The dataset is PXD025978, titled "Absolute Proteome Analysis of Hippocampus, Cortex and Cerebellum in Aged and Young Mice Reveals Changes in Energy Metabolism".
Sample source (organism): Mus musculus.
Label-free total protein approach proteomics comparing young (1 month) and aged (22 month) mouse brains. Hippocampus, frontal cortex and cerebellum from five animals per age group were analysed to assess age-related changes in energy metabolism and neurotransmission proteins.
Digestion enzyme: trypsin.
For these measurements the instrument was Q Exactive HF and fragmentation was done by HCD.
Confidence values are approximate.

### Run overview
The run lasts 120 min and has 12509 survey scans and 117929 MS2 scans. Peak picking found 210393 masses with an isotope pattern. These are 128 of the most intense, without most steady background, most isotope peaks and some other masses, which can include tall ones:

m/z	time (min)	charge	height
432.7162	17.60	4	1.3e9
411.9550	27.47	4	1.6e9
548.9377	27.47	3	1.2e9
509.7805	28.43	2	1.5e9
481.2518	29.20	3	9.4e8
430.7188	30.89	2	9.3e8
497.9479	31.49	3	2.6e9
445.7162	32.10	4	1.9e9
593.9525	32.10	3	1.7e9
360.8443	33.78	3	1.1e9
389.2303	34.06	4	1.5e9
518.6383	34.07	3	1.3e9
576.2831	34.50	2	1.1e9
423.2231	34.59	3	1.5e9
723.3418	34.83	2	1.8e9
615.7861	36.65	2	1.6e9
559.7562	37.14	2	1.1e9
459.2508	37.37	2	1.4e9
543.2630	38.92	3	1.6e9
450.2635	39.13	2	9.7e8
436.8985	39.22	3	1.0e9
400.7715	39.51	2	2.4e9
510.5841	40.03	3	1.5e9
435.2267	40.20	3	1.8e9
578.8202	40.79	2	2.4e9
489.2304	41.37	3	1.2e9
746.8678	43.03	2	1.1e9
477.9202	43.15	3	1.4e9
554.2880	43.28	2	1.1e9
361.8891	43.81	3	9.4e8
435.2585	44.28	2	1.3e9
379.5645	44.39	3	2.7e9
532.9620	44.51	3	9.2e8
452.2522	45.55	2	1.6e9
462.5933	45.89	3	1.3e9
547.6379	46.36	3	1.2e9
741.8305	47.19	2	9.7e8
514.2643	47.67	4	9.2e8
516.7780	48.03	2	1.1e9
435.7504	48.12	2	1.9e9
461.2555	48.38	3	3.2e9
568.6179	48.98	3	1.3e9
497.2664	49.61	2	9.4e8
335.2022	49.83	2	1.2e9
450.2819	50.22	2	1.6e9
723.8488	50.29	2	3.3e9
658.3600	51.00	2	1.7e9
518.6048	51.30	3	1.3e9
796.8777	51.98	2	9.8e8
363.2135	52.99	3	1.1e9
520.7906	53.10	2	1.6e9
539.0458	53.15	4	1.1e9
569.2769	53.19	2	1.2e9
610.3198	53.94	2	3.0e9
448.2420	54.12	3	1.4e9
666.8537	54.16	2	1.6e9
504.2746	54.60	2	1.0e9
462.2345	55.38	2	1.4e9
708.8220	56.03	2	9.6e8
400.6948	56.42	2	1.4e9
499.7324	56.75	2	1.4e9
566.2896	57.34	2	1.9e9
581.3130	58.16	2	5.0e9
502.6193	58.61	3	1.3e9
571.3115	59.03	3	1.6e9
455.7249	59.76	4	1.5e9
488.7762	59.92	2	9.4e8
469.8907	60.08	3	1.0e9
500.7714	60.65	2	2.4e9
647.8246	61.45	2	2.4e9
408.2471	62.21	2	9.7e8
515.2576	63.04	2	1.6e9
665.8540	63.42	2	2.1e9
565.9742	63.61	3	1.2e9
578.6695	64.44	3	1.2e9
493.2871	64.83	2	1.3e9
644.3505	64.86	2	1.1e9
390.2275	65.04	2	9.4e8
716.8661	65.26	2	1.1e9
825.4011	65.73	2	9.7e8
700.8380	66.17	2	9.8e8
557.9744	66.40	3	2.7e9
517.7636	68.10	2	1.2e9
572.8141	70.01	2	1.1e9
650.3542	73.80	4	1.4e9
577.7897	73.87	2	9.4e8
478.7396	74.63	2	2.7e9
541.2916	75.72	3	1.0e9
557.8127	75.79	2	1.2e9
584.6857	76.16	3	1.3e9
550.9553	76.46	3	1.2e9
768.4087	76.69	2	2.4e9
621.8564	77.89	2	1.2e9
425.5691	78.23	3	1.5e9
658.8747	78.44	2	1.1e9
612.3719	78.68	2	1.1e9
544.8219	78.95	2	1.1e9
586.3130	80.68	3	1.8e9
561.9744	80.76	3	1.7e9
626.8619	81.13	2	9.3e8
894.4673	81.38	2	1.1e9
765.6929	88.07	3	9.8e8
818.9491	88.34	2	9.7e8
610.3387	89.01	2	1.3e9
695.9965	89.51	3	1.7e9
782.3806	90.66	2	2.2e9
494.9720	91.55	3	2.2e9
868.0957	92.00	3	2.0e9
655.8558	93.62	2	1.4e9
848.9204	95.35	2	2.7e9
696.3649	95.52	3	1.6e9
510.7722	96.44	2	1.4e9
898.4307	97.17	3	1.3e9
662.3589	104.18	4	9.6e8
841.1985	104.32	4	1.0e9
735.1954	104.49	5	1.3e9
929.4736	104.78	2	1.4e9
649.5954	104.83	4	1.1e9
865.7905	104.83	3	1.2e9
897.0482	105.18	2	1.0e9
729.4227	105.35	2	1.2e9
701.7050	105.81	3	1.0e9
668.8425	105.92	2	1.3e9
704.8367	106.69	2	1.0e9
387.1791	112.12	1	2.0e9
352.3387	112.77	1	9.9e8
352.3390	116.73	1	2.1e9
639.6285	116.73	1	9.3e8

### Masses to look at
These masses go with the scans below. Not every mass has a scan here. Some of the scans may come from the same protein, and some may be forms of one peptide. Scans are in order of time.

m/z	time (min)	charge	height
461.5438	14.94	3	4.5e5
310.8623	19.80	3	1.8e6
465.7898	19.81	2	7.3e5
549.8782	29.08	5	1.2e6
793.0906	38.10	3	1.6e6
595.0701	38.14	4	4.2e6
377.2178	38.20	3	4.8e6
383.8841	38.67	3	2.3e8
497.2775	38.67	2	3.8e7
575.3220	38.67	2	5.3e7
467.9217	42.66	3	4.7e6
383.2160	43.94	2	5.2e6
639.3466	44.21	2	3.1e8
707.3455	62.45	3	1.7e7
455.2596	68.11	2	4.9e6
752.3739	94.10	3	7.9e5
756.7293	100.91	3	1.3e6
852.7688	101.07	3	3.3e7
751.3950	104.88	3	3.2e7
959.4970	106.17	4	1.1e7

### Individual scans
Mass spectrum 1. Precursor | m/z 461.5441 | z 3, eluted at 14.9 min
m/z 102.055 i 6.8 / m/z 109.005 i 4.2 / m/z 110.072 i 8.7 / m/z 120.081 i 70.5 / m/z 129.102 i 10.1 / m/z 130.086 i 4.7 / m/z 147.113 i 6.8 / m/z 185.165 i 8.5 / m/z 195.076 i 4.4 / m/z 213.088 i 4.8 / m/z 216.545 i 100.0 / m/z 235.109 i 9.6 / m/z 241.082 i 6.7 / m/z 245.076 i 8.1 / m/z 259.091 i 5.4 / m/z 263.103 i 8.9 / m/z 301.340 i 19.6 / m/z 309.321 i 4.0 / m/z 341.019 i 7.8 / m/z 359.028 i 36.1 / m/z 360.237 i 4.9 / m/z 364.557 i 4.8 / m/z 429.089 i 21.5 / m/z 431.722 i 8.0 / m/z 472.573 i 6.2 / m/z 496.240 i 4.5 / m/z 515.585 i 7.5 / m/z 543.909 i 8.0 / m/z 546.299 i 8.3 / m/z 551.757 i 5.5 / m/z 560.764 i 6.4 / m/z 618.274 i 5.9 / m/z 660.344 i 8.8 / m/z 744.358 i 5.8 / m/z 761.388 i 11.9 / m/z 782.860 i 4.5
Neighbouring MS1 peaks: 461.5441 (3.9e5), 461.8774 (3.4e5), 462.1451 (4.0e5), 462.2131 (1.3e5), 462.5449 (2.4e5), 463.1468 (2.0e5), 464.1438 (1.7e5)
Fragment annotation: y1 147.11 | y3 360.24 | y5 546.30 | y6 660.34 | y7 761.39 | y8++ 431.72 | y9++ 496.24 | y10++ 560.76 | y11++ 618.27 | b2 263.10 | y1-H2O 129.10 | y1-NH3 130.09 | y7-NH3 744.36 | y10-H2O++ 551.76 | a2 235.11 | E immonium 102.06 | F immonium 120.08
Match: FDEETTNGEGRK - 99%

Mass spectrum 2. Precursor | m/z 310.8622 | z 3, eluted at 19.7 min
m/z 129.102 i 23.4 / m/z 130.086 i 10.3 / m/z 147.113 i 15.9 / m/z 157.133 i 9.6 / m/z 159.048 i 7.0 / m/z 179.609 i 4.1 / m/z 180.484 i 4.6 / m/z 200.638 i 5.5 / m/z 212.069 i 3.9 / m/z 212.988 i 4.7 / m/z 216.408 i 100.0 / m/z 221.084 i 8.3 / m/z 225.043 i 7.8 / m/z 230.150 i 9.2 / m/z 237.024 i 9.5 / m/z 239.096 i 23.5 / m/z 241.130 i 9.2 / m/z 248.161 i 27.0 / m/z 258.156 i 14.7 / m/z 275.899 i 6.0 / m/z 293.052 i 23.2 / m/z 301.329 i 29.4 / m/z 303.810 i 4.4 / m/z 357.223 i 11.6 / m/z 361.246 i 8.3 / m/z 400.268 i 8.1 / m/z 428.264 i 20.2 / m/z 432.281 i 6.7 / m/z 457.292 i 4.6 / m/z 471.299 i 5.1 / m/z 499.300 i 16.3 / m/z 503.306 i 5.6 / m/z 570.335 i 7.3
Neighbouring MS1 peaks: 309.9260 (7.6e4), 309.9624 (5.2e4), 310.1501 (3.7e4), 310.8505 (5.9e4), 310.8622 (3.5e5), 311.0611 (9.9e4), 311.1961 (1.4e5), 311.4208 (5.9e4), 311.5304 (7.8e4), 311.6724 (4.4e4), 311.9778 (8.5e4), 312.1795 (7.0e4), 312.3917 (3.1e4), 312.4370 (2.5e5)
Fragment annotation: y1 147.11 | y2 248.16 | y3 361.25 | y4 432.28 | b2 258.16 | b3 357.22 | b4 428.26 | b5 499.30 | b6 570.34 | y1-H2O 129.10 | y1-NH3 130.09 | y2-H2O 230.15 | b2-NH3 241.13 | a4 400.27
Match: TRVAAAITK - 99%

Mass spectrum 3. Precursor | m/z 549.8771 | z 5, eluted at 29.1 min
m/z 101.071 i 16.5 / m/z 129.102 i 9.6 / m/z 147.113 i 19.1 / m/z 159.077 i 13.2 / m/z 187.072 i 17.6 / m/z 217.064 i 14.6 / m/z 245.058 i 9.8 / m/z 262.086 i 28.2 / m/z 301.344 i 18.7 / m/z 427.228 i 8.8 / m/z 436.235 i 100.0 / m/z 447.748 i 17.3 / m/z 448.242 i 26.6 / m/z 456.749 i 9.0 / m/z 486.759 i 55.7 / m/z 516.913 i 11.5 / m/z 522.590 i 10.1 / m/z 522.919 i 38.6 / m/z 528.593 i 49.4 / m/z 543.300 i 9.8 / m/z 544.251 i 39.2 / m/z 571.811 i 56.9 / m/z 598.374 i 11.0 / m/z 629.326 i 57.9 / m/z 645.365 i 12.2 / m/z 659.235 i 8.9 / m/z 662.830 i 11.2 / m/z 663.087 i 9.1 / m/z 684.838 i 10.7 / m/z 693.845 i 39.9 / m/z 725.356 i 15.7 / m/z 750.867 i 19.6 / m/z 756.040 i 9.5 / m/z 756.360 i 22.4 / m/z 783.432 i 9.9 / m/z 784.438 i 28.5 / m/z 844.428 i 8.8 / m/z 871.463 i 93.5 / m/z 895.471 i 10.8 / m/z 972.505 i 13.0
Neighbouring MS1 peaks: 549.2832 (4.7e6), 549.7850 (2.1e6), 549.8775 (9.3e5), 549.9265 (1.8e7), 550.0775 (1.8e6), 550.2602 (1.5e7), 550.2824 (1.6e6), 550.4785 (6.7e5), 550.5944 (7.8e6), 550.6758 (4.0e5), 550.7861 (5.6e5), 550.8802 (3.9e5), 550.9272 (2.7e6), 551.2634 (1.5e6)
Fragment annotation: no ion series assigned
Match: unknown

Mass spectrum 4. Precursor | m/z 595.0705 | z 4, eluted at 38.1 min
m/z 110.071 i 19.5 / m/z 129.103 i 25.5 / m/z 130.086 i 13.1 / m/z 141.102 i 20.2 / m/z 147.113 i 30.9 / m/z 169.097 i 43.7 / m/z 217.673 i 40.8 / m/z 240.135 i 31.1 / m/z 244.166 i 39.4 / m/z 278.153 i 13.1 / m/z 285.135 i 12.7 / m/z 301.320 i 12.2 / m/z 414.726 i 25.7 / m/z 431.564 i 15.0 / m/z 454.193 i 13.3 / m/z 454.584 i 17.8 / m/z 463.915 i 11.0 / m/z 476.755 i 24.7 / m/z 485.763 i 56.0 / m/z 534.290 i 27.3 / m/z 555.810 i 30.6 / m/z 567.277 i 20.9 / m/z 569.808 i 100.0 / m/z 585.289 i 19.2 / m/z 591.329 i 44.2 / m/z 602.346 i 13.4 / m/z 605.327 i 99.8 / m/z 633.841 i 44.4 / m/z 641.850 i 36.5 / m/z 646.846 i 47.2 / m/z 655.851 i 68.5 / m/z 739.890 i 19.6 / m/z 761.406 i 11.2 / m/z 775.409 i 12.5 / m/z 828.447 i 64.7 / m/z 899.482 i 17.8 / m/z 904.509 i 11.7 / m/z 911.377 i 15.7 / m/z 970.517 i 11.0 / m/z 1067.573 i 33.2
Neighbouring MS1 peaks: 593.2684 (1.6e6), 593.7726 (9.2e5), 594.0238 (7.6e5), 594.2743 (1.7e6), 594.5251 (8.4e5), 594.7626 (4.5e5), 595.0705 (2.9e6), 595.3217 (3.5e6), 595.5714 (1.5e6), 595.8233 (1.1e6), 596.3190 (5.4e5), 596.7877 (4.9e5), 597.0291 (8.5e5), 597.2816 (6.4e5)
Fragment annotation: y1 147.11 | y2 244.17 | y6 602.35 | y8 828.45 | y8++ 414.73 | y9 899.48 | b11 970.52 | b11++ 485.76 | b12 1067.57 | b12++ 534.29 | b13++ 569.81 | b14++ 605.33 | b15++ 655.85 | b17++ 739.89 | b18++ 775.41 | y1-H2O 129.10 | y1-NH3 130.09 | b11-H2O++ 476.76 | b15-H2O++ 646.85 | int(PA-CO) 141.10 | int(PA) 169.10 | int(PAA) 240.14 | int(PESGTI) 585.29
Match: ARRAASAAGASPAATPAAPESGTIPK - 90%

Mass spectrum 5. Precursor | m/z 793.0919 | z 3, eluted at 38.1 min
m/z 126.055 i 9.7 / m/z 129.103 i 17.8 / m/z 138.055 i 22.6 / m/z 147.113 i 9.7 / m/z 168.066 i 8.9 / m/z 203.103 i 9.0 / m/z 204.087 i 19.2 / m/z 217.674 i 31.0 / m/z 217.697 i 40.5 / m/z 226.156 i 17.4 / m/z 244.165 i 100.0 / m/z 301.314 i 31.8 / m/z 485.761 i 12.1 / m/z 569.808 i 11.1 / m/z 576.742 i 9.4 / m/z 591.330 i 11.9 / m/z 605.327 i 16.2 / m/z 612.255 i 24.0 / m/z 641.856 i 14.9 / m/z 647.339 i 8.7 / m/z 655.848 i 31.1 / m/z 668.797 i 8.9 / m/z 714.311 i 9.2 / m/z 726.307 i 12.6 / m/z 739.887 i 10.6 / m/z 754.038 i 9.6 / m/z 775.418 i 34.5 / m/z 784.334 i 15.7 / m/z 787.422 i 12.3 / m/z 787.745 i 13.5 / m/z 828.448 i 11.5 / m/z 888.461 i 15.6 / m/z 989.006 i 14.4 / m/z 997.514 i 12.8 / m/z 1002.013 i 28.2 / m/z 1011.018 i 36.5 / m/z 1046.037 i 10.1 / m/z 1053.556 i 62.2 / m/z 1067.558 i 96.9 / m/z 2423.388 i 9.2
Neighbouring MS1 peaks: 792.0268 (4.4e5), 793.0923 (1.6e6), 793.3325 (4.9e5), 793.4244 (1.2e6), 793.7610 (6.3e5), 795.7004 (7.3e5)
Same neutral mass as scan 4, at another charge and at about the same time. Recurring here: that scan's b13++, b14++, b15++, b17++, b18++, y1, y2 and y8.
Fragment annotation: y1 147.11 | y2 244.17 | y8 828.45 | y23++ 997.51 | b11++ 485.76 | b12 1067.56 | b13++ 569.81 | b14++ 605.33 | b15++ 655.85 | b17++ 739.89 | b18++ 775.42 | b20++ 888.46 | b23++ 1011.02 | y1-H2O 129.10 | y2-H2O 226.16 | y23-NH3++ 989.01 | b15-NH3++ 647.34 | b23-H2O++ 1002.01 | precursor-NH3+++ 787.42
Match: ARRAASAAGASPAATPAAPESGTIPK - 90%

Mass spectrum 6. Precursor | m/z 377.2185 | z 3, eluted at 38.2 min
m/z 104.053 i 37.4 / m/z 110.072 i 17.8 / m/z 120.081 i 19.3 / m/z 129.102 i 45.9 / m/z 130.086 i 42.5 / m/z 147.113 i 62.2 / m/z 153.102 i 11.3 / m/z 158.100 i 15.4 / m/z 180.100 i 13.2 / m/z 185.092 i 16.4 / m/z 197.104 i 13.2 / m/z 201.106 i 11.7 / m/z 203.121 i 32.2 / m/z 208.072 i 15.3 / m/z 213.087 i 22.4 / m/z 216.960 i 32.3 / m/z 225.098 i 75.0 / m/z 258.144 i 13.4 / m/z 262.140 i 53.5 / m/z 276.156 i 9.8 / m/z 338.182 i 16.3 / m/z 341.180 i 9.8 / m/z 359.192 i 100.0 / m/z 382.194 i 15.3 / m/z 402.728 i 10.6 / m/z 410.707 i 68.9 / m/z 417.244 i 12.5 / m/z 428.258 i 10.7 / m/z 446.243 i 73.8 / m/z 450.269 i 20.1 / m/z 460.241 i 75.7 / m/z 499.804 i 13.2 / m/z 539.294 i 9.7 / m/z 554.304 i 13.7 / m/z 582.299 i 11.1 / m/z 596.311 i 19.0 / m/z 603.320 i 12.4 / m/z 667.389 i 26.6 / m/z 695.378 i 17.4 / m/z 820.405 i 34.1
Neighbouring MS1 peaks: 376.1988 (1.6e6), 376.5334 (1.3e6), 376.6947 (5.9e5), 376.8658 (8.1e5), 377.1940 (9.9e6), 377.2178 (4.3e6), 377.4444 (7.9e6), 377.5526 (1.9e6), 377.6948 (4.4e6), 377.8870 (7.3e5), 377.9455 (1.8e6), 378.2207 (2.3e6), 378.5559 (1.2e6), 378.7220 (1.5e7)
Fragment annotation: y1 147.11 | y2 276.16 | y8++ 450.27 | y9++ 499.80 | y1-H2O 129.10 | y1-NH3 130.09 | y2-H2O 258.14 | a2 203.12 | M immonium 104.05
Match: MVTPRGVIEK - 90%

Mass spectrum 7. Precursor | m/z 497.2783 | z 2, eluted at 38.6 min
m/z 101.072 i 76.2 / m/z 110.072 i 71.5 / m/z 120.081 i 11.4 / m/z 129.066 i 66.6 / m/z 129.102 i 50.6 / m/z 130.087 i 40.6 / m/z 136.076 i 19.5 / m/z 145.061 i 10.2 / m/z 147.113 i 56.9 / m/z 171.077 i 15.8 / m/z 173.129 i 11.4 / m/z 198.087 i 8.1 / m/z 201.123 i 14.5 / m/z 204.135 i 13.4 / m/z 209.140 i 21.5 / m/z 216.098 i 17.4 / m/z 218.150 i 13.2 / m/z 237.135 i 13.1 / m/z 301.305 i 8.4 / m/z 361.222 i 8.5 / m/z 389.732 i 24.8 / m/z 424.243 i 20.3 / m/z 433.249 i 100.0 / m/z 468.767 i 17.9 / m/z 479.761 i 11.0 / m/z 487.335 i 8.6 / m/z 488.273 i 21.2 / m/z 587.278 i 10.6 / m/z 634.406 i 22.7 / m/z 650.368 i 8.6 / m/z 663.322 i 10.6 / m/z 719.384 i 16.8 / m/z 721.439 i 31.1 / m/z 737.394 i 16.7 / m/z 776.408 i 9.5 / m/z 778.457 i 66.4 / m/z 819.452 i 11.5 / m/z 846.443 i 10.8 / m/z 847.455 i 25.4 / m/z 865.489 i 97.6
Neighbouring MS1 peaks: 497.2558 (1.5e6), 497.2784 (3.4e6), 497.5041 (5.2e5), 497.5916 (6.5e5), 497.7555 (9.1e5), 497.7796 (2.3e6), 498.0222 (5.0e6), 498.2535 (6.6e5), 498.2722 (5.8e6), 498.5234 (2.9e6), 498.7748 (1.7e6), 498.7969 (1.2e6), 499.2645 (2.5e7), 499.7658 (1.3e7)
Fragment annotation: y1 147.11 | y2 218.15 | y4 487.34 | y5 634.41 | y6 721.44 | y6++ 361.22 | y7 778.46 | y7++ 389.73 | y8 865.49 | y8++ 433.25 | y9++ 468.77 | b2 129.07 | b3 216.10 | b7 663.32 | b8 776.41 | y1-H2O 129.10 | y1-NH3 130.09 | y2-NH3 201.12 | y8-H2O++ 424.24 | b3-H2O 198.09 | a2 101.07 | precursor-H2O++ 488.27 | int(SG) 145.06 | F immonium 120.08
Match: GASGSFRLAK - 99%

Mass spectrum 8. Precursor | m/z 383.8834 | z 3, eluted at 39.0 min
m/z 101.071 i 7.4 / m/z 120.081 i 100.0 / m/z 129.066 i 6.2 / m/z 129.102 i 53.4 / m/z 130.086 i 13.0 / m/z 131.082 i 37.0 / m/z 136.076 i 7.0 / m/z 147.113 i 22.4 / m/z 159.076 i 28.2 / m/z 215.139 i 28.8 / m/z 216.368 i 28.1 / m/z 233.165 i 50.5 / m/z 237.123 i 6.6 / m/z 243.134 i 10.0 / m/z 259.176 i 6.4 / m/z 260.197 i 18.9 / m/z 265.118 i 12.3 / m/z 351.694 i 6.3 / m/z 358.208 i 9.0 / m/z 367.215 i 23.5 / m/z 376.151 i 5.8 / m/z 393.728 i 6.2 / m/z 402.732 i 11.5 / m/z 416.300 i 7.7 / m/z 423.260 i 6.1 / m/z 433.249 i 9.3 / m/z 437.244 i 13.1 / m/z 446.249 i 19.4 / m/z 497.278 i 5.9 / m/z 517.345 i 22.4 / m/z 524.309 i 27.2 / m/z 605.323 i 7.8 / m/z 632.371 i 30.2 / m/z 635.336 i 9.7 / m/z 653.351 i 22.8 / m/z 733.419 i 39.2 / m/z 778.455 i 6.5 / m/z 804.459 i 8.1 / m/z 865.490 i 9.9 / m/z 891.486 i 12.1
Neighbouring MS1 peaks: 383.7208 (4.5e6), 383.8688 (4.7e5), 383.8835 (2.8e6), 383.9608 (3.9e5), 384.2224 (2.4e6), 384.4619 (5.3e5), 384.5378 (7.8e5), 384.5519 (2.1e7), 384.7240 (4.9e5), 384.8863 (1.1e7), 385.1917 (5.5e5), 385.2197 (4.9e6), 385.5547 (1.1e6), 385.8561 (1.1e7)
Relative to scan 7, this peptide measures about 156.09 Da heavier. The two peak together, so the shorter may have broken off the longer in the ion source. Shared peaks include scan 7's y1, y7, y8 and y8++.
Fragment annotation: y1 147.11 | y7 778.46 | y8 865.49 | y8++ 433.25 | y10++ 497.28 | y1-NH3 130.09 | a2 129.10 | F immonium 120.08
Match: GVGASGSFRLAK - 90%
Probable co-eluting peptide: FISATDTIRK/3 at m/z 384.55, with y3 416.30 | y4 517.35 | y5 632.37 | y6 733.42 | y7 804.46 | y8 891.49

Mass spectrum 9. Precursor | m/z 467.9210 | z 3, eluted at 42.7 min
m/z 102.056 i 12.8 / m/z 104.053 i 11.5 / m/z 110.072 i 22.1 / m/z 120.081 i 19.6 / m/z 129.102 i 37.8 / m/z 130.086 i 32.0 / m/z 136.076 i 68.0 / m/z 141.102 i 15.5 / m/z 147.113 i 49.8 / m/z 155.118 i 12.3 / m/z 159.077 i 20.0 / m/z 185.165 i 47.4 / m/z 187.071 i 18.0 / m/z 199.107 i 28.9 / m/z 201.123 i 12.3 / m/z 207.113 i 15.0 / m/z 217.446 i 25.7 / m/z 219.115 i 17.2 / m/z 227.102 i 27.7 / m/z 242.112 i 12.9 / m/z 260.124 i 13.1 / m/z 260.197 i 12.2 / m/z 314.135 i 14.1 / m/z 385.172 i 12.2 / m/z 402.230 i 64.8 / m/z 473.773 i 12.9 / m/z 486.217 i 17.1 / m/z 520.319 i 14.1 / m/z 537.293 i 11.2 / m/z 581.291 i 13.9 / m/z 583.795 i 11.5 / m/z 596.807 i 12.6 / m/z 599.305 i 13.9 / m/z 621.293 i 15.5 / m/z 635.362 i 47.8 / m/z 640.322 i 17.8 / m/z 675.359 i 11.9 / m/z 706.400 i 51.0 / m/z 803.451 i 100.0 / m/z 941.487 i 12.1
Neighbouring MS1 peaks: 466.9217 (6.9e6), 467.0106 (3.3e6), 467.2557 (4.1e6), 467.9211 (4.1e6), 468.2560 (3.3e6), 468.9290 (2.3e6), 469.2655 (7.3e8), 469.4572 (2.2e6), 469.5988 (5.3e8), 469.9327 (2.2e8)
Fragment annotation: y1 147.11 | y5 635.36 | y6 706.40 | y7 803.45 | y7++ 402.23 | b2 227.10 | b3 314.14 | b4 385.17 | b5 486.22 | b6 599.31 | y1-H2O 129.10 | y1-NH3 130.09 | b6-H2O 581.29 | a2 199.11 | int(SA) 159.08 | int(SAT-H2O) 242.11 | int(SAT) 260.12 | E immonium 102.06 | F immonium 120.08
Match: PESATLPAGFRQK - 99%

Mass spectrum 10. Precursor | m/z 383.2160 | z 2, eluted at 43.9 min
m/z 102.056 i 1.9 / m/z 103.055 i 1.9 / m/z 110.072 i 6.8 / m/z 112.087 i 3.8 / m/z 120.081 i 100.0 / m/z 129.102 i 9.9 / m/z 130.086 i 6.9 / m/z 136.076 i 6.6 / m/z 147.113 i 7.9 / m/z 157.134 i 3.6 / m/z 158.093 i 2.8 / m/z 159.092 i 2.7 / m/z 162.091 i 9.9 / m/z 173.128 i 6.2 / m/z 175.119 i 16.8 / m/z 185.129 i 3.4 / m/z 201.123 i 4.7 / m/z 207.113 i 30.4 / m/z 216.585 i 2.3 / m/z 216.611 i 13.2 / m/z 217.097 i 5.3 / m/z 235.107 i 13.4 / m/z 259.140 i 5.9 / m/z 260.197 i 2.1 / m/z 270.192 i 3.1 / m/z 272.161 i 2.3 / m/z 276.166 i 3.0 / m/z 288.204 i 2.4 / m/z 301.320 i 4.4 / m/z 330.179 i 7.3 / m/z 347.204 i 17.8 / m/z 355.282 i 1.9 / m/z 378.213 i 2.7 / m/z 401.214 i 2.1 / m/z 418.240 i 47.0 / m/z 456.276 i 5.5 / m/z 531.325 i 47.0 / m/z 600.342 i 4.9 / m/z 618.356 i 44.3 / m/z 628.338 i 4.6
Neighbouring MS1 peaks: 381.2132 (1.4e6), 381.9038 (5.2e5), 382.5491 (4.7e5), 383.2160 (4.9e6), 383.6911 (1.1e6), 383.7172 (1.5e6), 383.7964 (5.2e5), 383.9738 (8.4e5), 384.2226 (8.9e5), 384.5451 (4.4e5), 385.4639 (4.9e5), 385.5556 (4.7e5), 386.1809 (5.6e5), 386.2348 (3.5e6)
Fragment annotation: y1 175.12 | y2 276.17 | y3 347.20 | y4 418.24 | y5 531.33 | y6 618.36 | b2 235.11 | y1-NH3 158.09 | y2-NH3 259.14 | y6-H2O 600.34 | b2-H2O 217.10 | b3-H2O 330.18 | b4-H2O 401.21 | a2 207.11 | int(LA-CO) 157.13 | int(SL-CO) 173.13 | int(LA) 185.13 | int(SL) 201.12 | int(SLA) 272.16 | R-NH3 immonium 112.09 | F immonium 120.08
Match: FSLAATR - 99%

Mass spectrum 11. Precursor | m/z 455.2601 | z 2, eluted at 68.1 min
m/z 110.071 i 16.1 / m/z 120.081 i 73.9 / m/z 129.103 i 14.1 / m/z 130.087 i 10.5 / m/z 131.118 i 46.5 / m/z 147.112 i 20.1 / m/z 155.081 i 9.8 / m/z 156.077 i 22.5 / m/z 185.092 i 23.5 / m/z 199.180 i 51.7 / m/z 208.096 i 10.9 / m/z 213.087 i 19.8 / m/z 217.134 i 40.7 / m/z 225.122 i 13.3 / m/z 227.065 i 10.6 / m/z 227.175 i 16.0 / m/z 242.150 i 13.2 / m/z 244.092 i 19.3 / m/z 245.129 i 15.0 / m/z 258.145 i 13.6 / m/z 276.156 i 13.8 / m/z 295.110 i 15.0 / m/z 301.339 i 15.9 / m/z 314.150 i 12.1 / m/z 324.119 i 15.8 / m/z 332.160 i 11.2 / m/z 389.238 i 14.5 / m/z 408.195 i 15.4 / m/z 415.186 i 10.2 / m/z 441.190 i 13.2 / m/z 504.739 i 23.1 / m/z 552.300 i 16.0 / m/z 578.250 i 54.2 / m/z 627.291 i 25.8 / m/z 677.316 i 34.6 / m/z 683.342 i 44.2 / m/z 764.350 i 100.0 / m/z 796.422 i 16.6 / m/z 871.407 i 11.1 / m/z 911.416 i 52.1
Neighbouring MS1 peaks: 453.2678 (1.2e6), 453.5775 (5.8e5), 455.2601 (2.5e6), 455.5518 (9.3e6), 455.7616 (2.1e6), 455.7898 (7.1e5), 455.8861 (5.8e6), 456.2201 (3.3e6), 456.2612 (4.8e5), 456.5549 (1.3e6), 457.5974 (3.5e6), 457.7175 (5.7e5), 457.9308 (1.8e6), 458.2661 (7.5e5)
Fragment annotation: y1 147.11 | y2 276.16 | y3 389.24 | y4 552.30 | y5 683.34 | y6 796.42 | b2 227.18 | y1-H2O 129.10 | y1-NH3 130.09 | y2-H2O 258.15 | a2 199.18 | int(LMY) 408.20
Match: LLMYLEK - 99%

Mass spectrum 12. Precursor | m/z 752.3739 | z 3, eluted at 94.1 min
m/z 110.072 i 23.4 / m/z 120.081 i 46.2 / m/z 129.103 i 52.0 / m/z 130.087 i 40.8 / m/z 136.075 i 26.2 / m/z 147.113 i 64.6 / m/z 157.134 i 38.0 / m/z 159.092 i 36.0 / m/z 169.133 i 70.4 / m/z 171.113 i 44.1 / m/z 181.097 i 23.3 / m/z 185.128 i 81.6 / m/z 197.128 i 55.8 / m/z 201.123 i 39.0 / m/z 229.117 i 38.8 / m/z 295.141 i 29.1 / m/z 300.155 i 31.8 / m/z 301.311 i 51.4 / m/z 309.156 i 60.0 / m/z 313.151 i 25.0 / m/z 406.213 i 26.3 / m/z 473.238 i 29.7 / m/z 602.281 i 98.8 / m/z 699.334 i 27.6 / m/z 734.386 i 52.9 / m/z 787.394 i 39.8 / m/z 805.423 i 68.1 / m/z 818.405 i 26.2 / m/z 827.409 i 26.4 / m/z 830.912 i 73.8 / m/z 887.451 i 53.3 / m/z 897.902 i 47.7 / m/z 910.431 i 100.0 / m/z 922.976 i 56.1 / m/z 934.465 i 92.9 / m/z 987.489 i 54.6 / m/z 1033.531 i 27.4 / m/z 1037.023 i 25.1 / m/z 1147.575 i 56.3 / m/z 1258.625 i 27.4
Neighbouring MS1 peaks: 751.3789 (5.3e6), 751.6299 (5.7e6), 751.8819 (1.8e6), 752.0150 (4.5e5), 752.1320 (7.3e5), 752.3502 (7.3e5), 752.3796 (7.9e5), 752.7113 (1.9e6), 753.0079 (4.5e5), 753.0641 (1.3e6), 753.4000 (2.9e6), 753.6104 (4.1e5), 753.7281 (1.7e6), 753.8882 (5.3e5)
Fragment annotation: y1 147.11 | y3 406.21 | y6 734.39 | y7 805.42 | y8 934.47 | y9 1033.53 | y10 1147.58 | y15++ 827.41 | b2 197.13 | b4 473.24 | b5 602.28 | b6 699.33 | b8 910.43 | y1-H2O 129.10 | y1-NH3 130.09 | y15-H2O++ 818.41 | a2 169.13 | int(SL) 201.12 | int(VE) 229.12 | int(NPT-H2O) 295.14 | int(VEA) 300.16 | int(PPN) 309.16 | int(NPT) 313.15 | F immonium 120.08
Match: PVFEEPPNPTNVEASLQQMK - 99%

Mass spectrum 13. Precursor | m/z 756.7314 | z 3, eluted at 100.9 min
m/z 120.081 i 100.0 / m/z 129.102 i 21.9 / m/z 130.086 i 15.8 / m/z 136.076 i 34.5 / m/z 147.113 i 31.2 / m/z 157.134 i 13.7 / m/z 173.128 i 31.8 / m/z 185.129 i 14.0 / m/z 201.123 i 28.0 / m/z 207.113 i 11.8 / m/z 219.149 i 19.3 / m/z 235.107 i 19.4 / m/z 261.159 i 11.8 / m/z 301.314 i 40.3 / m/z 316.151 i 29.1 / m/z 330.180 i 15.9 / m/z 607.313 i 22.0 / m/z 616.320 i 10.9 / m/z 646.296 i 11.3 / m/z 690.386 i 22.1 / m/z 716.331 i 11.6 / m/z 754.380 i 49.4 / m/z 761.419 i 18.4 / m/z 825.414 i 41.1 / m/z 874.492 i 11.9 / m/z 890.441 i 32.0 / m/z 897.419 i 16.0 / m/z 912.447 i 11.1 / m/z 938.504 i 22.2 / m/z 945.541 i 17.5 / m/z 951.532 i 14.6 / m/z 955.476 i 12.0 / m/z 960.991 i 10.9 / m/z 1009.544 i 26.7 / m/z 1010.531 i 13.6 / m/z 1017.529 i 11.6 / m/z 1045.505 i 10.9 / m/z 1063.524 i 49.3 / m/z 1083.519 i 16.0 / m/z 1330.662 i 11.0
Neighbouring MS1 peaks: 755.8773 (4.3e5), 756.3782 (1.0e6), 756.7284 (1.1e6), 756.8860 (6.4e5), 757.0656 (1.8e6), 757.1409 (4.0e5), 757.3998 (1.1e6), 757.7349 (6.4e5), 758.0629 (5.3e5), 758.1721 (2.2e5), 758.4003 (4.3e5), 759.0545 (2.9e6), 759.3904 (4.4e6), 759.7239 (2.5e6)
Fragment annotation: y1 147.11 | y5 607.31 | y6 754.38 | y7 825.41 | y8 938.50 | y9 1009.54 | y18++ 960.99 | y19++ 1017.53 | b2 235.11 | b10 1063.52 | b13 1330.66 | y1-H2O 129.10 | y1-NH3 130.09 | y6-CH4SO 690.39 | y7-CH4SO 761.42 | y9-CH4SO 945.54 | b3-H2O 330.18 | b10-H2O 1045.51 | a2 207.11 | int(LA-CO) 157.13 | int(SL-CO) 173.13 | int(LA) 185.13 | int(SL) 201.12 | F immonium 120.08
Match: FSLAATRSNDPVALAFAEM[Oxidation]LK - 90%

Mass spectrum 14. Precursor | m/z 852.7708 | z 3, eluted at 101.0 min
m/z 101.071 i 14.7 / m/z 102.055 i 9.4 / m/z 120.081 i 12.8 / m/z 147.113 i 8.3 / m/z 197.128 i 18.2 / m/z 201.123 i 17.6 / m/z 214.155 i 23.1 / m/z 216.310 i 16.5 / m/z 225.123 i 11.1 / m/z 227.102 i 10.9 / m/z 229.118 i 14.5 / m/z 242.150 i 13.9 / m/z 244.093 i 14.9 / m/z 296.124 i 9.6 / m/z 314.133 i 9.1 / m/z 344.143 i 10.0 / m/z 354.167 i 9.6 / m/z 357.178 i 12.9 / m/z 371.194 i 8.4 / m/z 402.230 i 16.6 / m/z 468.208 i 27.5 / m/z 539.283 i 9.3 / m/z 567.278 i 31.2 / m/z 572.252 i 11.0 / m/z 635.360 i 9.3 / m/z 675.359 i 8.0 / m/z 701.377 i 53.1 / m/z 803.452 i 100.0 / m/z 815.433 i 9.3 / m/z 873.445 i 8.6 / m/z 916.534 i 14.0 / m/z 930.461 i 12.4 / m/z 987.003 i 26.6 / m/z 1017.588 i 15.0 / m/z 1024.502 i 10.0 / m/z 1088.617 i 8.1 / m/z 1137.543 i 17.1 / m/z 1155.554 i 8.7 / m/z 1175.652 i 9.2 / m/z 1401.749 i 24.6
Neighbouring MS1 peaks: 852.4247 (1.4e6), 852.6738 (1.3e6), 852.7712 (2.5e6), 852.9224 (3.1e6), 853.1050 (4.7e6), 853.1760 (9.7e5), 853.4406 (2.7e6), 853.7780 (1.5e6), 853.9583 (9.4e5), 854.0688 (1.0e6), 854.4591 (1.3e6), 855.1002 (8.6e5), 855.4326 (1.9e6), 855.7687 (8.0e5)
Compared with scan 9, this peptide measures about 1154.55 Da heavier. Shared peaks include that scan's y1, y5, y7 and y7++.
Fragment annotation: y1 147.11 | y5 635.36 | y7 803.45 | y7++ 402.23 | y8 916.53 | y9 1017.59 | y10 1088.62 | y11 1175.65 | y13 1401.75 | y13++ 701.38 | y15++ 815.43 | y17++ 930.46 | y18++ 987.00 | b2 242.15 | b3 371.19 | b10 1155.55 | b2-NH3 225.12 | b3-NH3 354.17 | b4-NH3 468.21 | b5-NH3 567.28 | b10-H2O 1137.54 | a1 101.07 | a2 214.16 | int(LD-CO) 201.12 | int(PE) 227.10 | int(LD) 229.12 | int(EN) 244.09 | int(PES-H2O) 296.12 | int(PES) 314.13 | int(LDD) 344.14 | int(LEN) 357.18 | E immonium 102.06 | F immonium 120.08
Match: QLENVLDDLDPESATLPAGFRQK - 99%

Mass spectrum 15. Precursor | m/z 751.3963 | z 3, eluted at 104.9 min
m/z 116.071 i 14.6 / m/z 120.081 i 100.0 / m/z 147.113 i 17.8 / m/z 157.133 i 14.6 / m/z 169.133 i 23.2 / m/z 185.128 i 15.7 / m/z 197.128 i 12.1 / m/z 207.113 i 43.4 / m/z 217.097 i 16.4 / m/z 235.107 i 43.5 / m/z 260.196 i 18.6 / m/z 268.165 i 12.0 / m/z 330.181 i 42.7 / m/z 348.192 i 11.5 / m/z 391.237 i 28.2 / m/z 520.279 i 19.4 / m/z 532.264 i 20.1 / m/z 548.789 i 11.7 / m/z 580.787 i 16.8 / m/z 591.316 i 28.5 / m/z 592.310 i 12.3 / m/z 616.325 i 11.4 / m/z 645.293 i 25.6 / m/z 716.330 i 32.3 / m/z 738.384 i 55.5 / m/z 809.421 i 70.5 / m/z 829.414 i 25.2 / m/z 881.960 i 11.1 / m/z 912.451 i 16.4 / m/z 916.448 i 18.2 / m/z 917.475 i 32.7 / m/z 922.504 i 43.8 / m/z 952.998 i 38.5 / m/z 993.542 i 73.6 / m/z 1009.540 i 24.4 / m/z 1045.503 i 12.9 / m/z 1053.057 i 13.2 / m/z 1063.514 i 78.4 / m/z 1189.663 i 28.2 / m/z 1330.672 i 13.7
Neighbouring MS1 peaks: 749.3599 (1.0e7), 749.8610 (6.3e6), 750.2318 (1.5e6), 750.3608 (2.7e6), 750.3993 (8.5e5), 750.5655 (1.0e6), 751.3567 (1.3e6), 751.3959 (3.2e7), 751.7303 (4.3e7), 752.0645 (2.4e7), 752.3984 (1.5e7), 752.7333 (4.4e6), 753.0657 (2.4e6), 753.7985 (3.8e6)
Relative to scan 13, this peptide measures about 16.01 Da lighter. Shared peaks include that scan's b2, b10, b13 and y1. Shifted by that mass, divided by the ion's charge: that scan's y6 to 738.38, y7 to 809.42, y8 to 922.50, y9 to 993.54, y18++ to 953.00.
Fragment annotation: y1 147.11 | y2 260.20 | y3 391.24 | y4 520.28 | y6 738.38 | y7 809.42 | y8 922.50 | y9 993.54 | y11 1189.66 | y16++ 881.96 | y17++ 917.48 | y18++ 953.00 | y19++ 1009.54 | y20++ 1053.06 | b2 235.11 | b3 348.19 | b6 591.32 | b10 1063.51 | b10++ 532.26 | b11++ 580.79 | b13 1330.67 | b2-H2O 217.10 | b3-H2O 330.18 | b10-H2O 1045.50 | a2 207.11 | int(LA-CO) 157.13 | int(PV-CO) 169.13 | int(LA) 185.13 | int(PV) 197.13 | int(PVA) 268.17 | F immonium 120.08
Match: FSLAATRSNDPVALAFAEMLK - 99%

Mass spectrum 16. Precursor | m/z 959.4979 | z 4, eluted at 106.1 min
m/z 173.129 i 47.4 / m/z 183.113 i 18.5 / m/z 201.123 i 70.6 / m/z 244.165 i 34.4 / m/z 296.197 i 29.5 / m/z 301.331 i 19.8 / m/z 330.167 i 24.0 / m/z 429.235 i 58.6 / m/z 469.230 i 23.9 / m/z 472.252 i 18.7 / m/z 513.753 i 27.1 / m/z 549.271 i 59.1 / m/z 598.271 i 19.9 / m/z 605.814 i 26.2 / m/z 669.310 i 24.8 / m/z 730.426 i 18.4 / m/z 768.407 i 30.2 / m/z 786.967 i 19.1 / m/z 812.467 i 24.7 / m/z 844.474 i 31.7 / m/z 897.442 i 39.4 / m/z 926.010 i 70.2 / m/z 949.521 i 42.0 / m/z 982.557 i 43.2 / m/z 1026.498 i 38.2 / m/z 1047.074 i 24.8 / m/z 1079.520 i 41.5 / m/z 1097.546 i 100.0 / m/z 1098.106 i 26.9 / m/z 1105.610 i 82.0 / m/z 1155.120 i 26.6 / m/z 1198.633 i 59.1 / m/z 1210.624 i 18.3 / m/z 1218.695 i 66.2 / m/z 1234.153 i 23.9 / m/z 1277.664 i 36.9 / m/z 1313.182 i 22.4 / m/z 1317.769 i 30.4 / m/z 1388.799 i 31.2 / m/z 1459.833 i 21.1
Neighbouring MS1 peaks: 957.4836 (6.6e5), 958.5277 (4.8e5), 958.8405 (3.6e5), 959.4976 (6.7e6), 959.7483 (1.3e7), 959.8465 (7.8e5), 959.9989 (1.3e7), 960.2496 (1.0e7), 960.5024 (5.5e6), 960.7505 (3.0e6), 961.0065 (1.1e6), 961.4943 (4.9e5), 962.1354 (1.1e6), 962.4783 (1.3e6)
Fragment annotation: y2 244.17 | y4 472.25 | y7 812.47 | y8 949.52 | y10 1105.61 | y11 1218.70 | y12 1317.77 | y13 1388.80 | y14 1459.83 | y14++ 730.43 | y15++ 786.97 | y16++ 844.47 | y17++ 926.01 | y18++ 982.56 | y19++ 1047.07 | y21++ 1155.12 | y22++ 1198.63 | y23++ 1234.15 | y24++ 1277.66 | y25++ 1313.18 | b2 201.12 | b4 429.24 | b7 768.41 | b9 1026.50 | b10 1097.55 | b11 1210.62 | b2-H2O 183.11 | b3-H2O 296.20 | b10-H2O 1079.52 | a2 173.13 | int(TLD) 330.17 | int(PELE) 469.23 | int(PELEE) 598.27 | int(PELEEA) 669.31
Match: VTLDPELEEALASASDTELYDLAAVLGVHNLLNNPK - 99%

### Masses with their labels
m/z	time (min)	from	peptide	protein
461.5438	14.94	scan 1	FDEETTNGEGRK	Tmod2
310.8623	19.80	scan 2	TRVAAAITK	Tmod2
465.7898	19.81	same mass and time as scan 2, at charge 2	TRVAAAITK	Tmod2
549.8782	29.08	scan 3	unknown	-
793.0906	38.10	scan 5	ARRAASAAGASPAATPAAPESGTIPK	Agps
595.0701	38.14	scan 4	ARRAASAAGASPAATPAAPESGTIPK	Agps
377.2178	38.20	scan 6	MVTPRGVIEK	Agps
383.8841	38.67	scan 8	GVGASGSFRLAK	H1-0
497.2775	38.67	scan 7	GASGSFRLAK	H1-0
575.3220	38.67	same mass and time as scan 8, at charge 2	GVGASGSFRLAK	H1-0
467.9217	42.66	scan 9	PESATLPAGFRQK	Tmod2
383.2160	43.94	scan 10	FSLAATR	Tmod2 (or a close relative)
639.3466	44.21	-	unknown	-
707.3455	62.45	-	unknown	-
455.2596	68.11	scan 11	LLMYLEK	Tmod2
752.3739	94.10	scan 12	PVFEEPPNPTNVEASLQQMK	Tmod2
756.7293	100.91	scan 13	FSLAATRSNDPVALAFAEM[Oxidation]LK	Tmod2
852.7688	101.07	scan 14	QLENVLDDLDPESATLPAGFRQK	Tmod2
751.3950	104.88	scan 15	FSLAATRSNDPVALAFAEMLK	Tmod2
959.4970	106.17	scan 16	VTLDPELEEALASASDTELYDLAAVLGVHNLLNNPK	Tmod2

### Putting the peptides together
- Scans 1, 2, 9, 10, 11, 12, 13, 14, 15 and 16: 9 peptides of Tropomodulin-2 (Tmod2, Q9JKK7). These scans cover residues 31-53, 69-75, 113-160, 174-193, 231-251 and 328-336 of its 351 residues. 1 of the peptides could also come from a close relative.
- Scans 4, 5 and 6: 2 peptides of Alkyldihydroxyacetonephosphate synthase, peroxisomal (Agps, Q8C0I1). These scans cover residues 47-72 and 325-334 of its 645 residues.
- Scans 7 and 8: 2 peptides of Histone H1.0 (H1-0, P10922). These scans cover residues 86-97 of its 194 residues.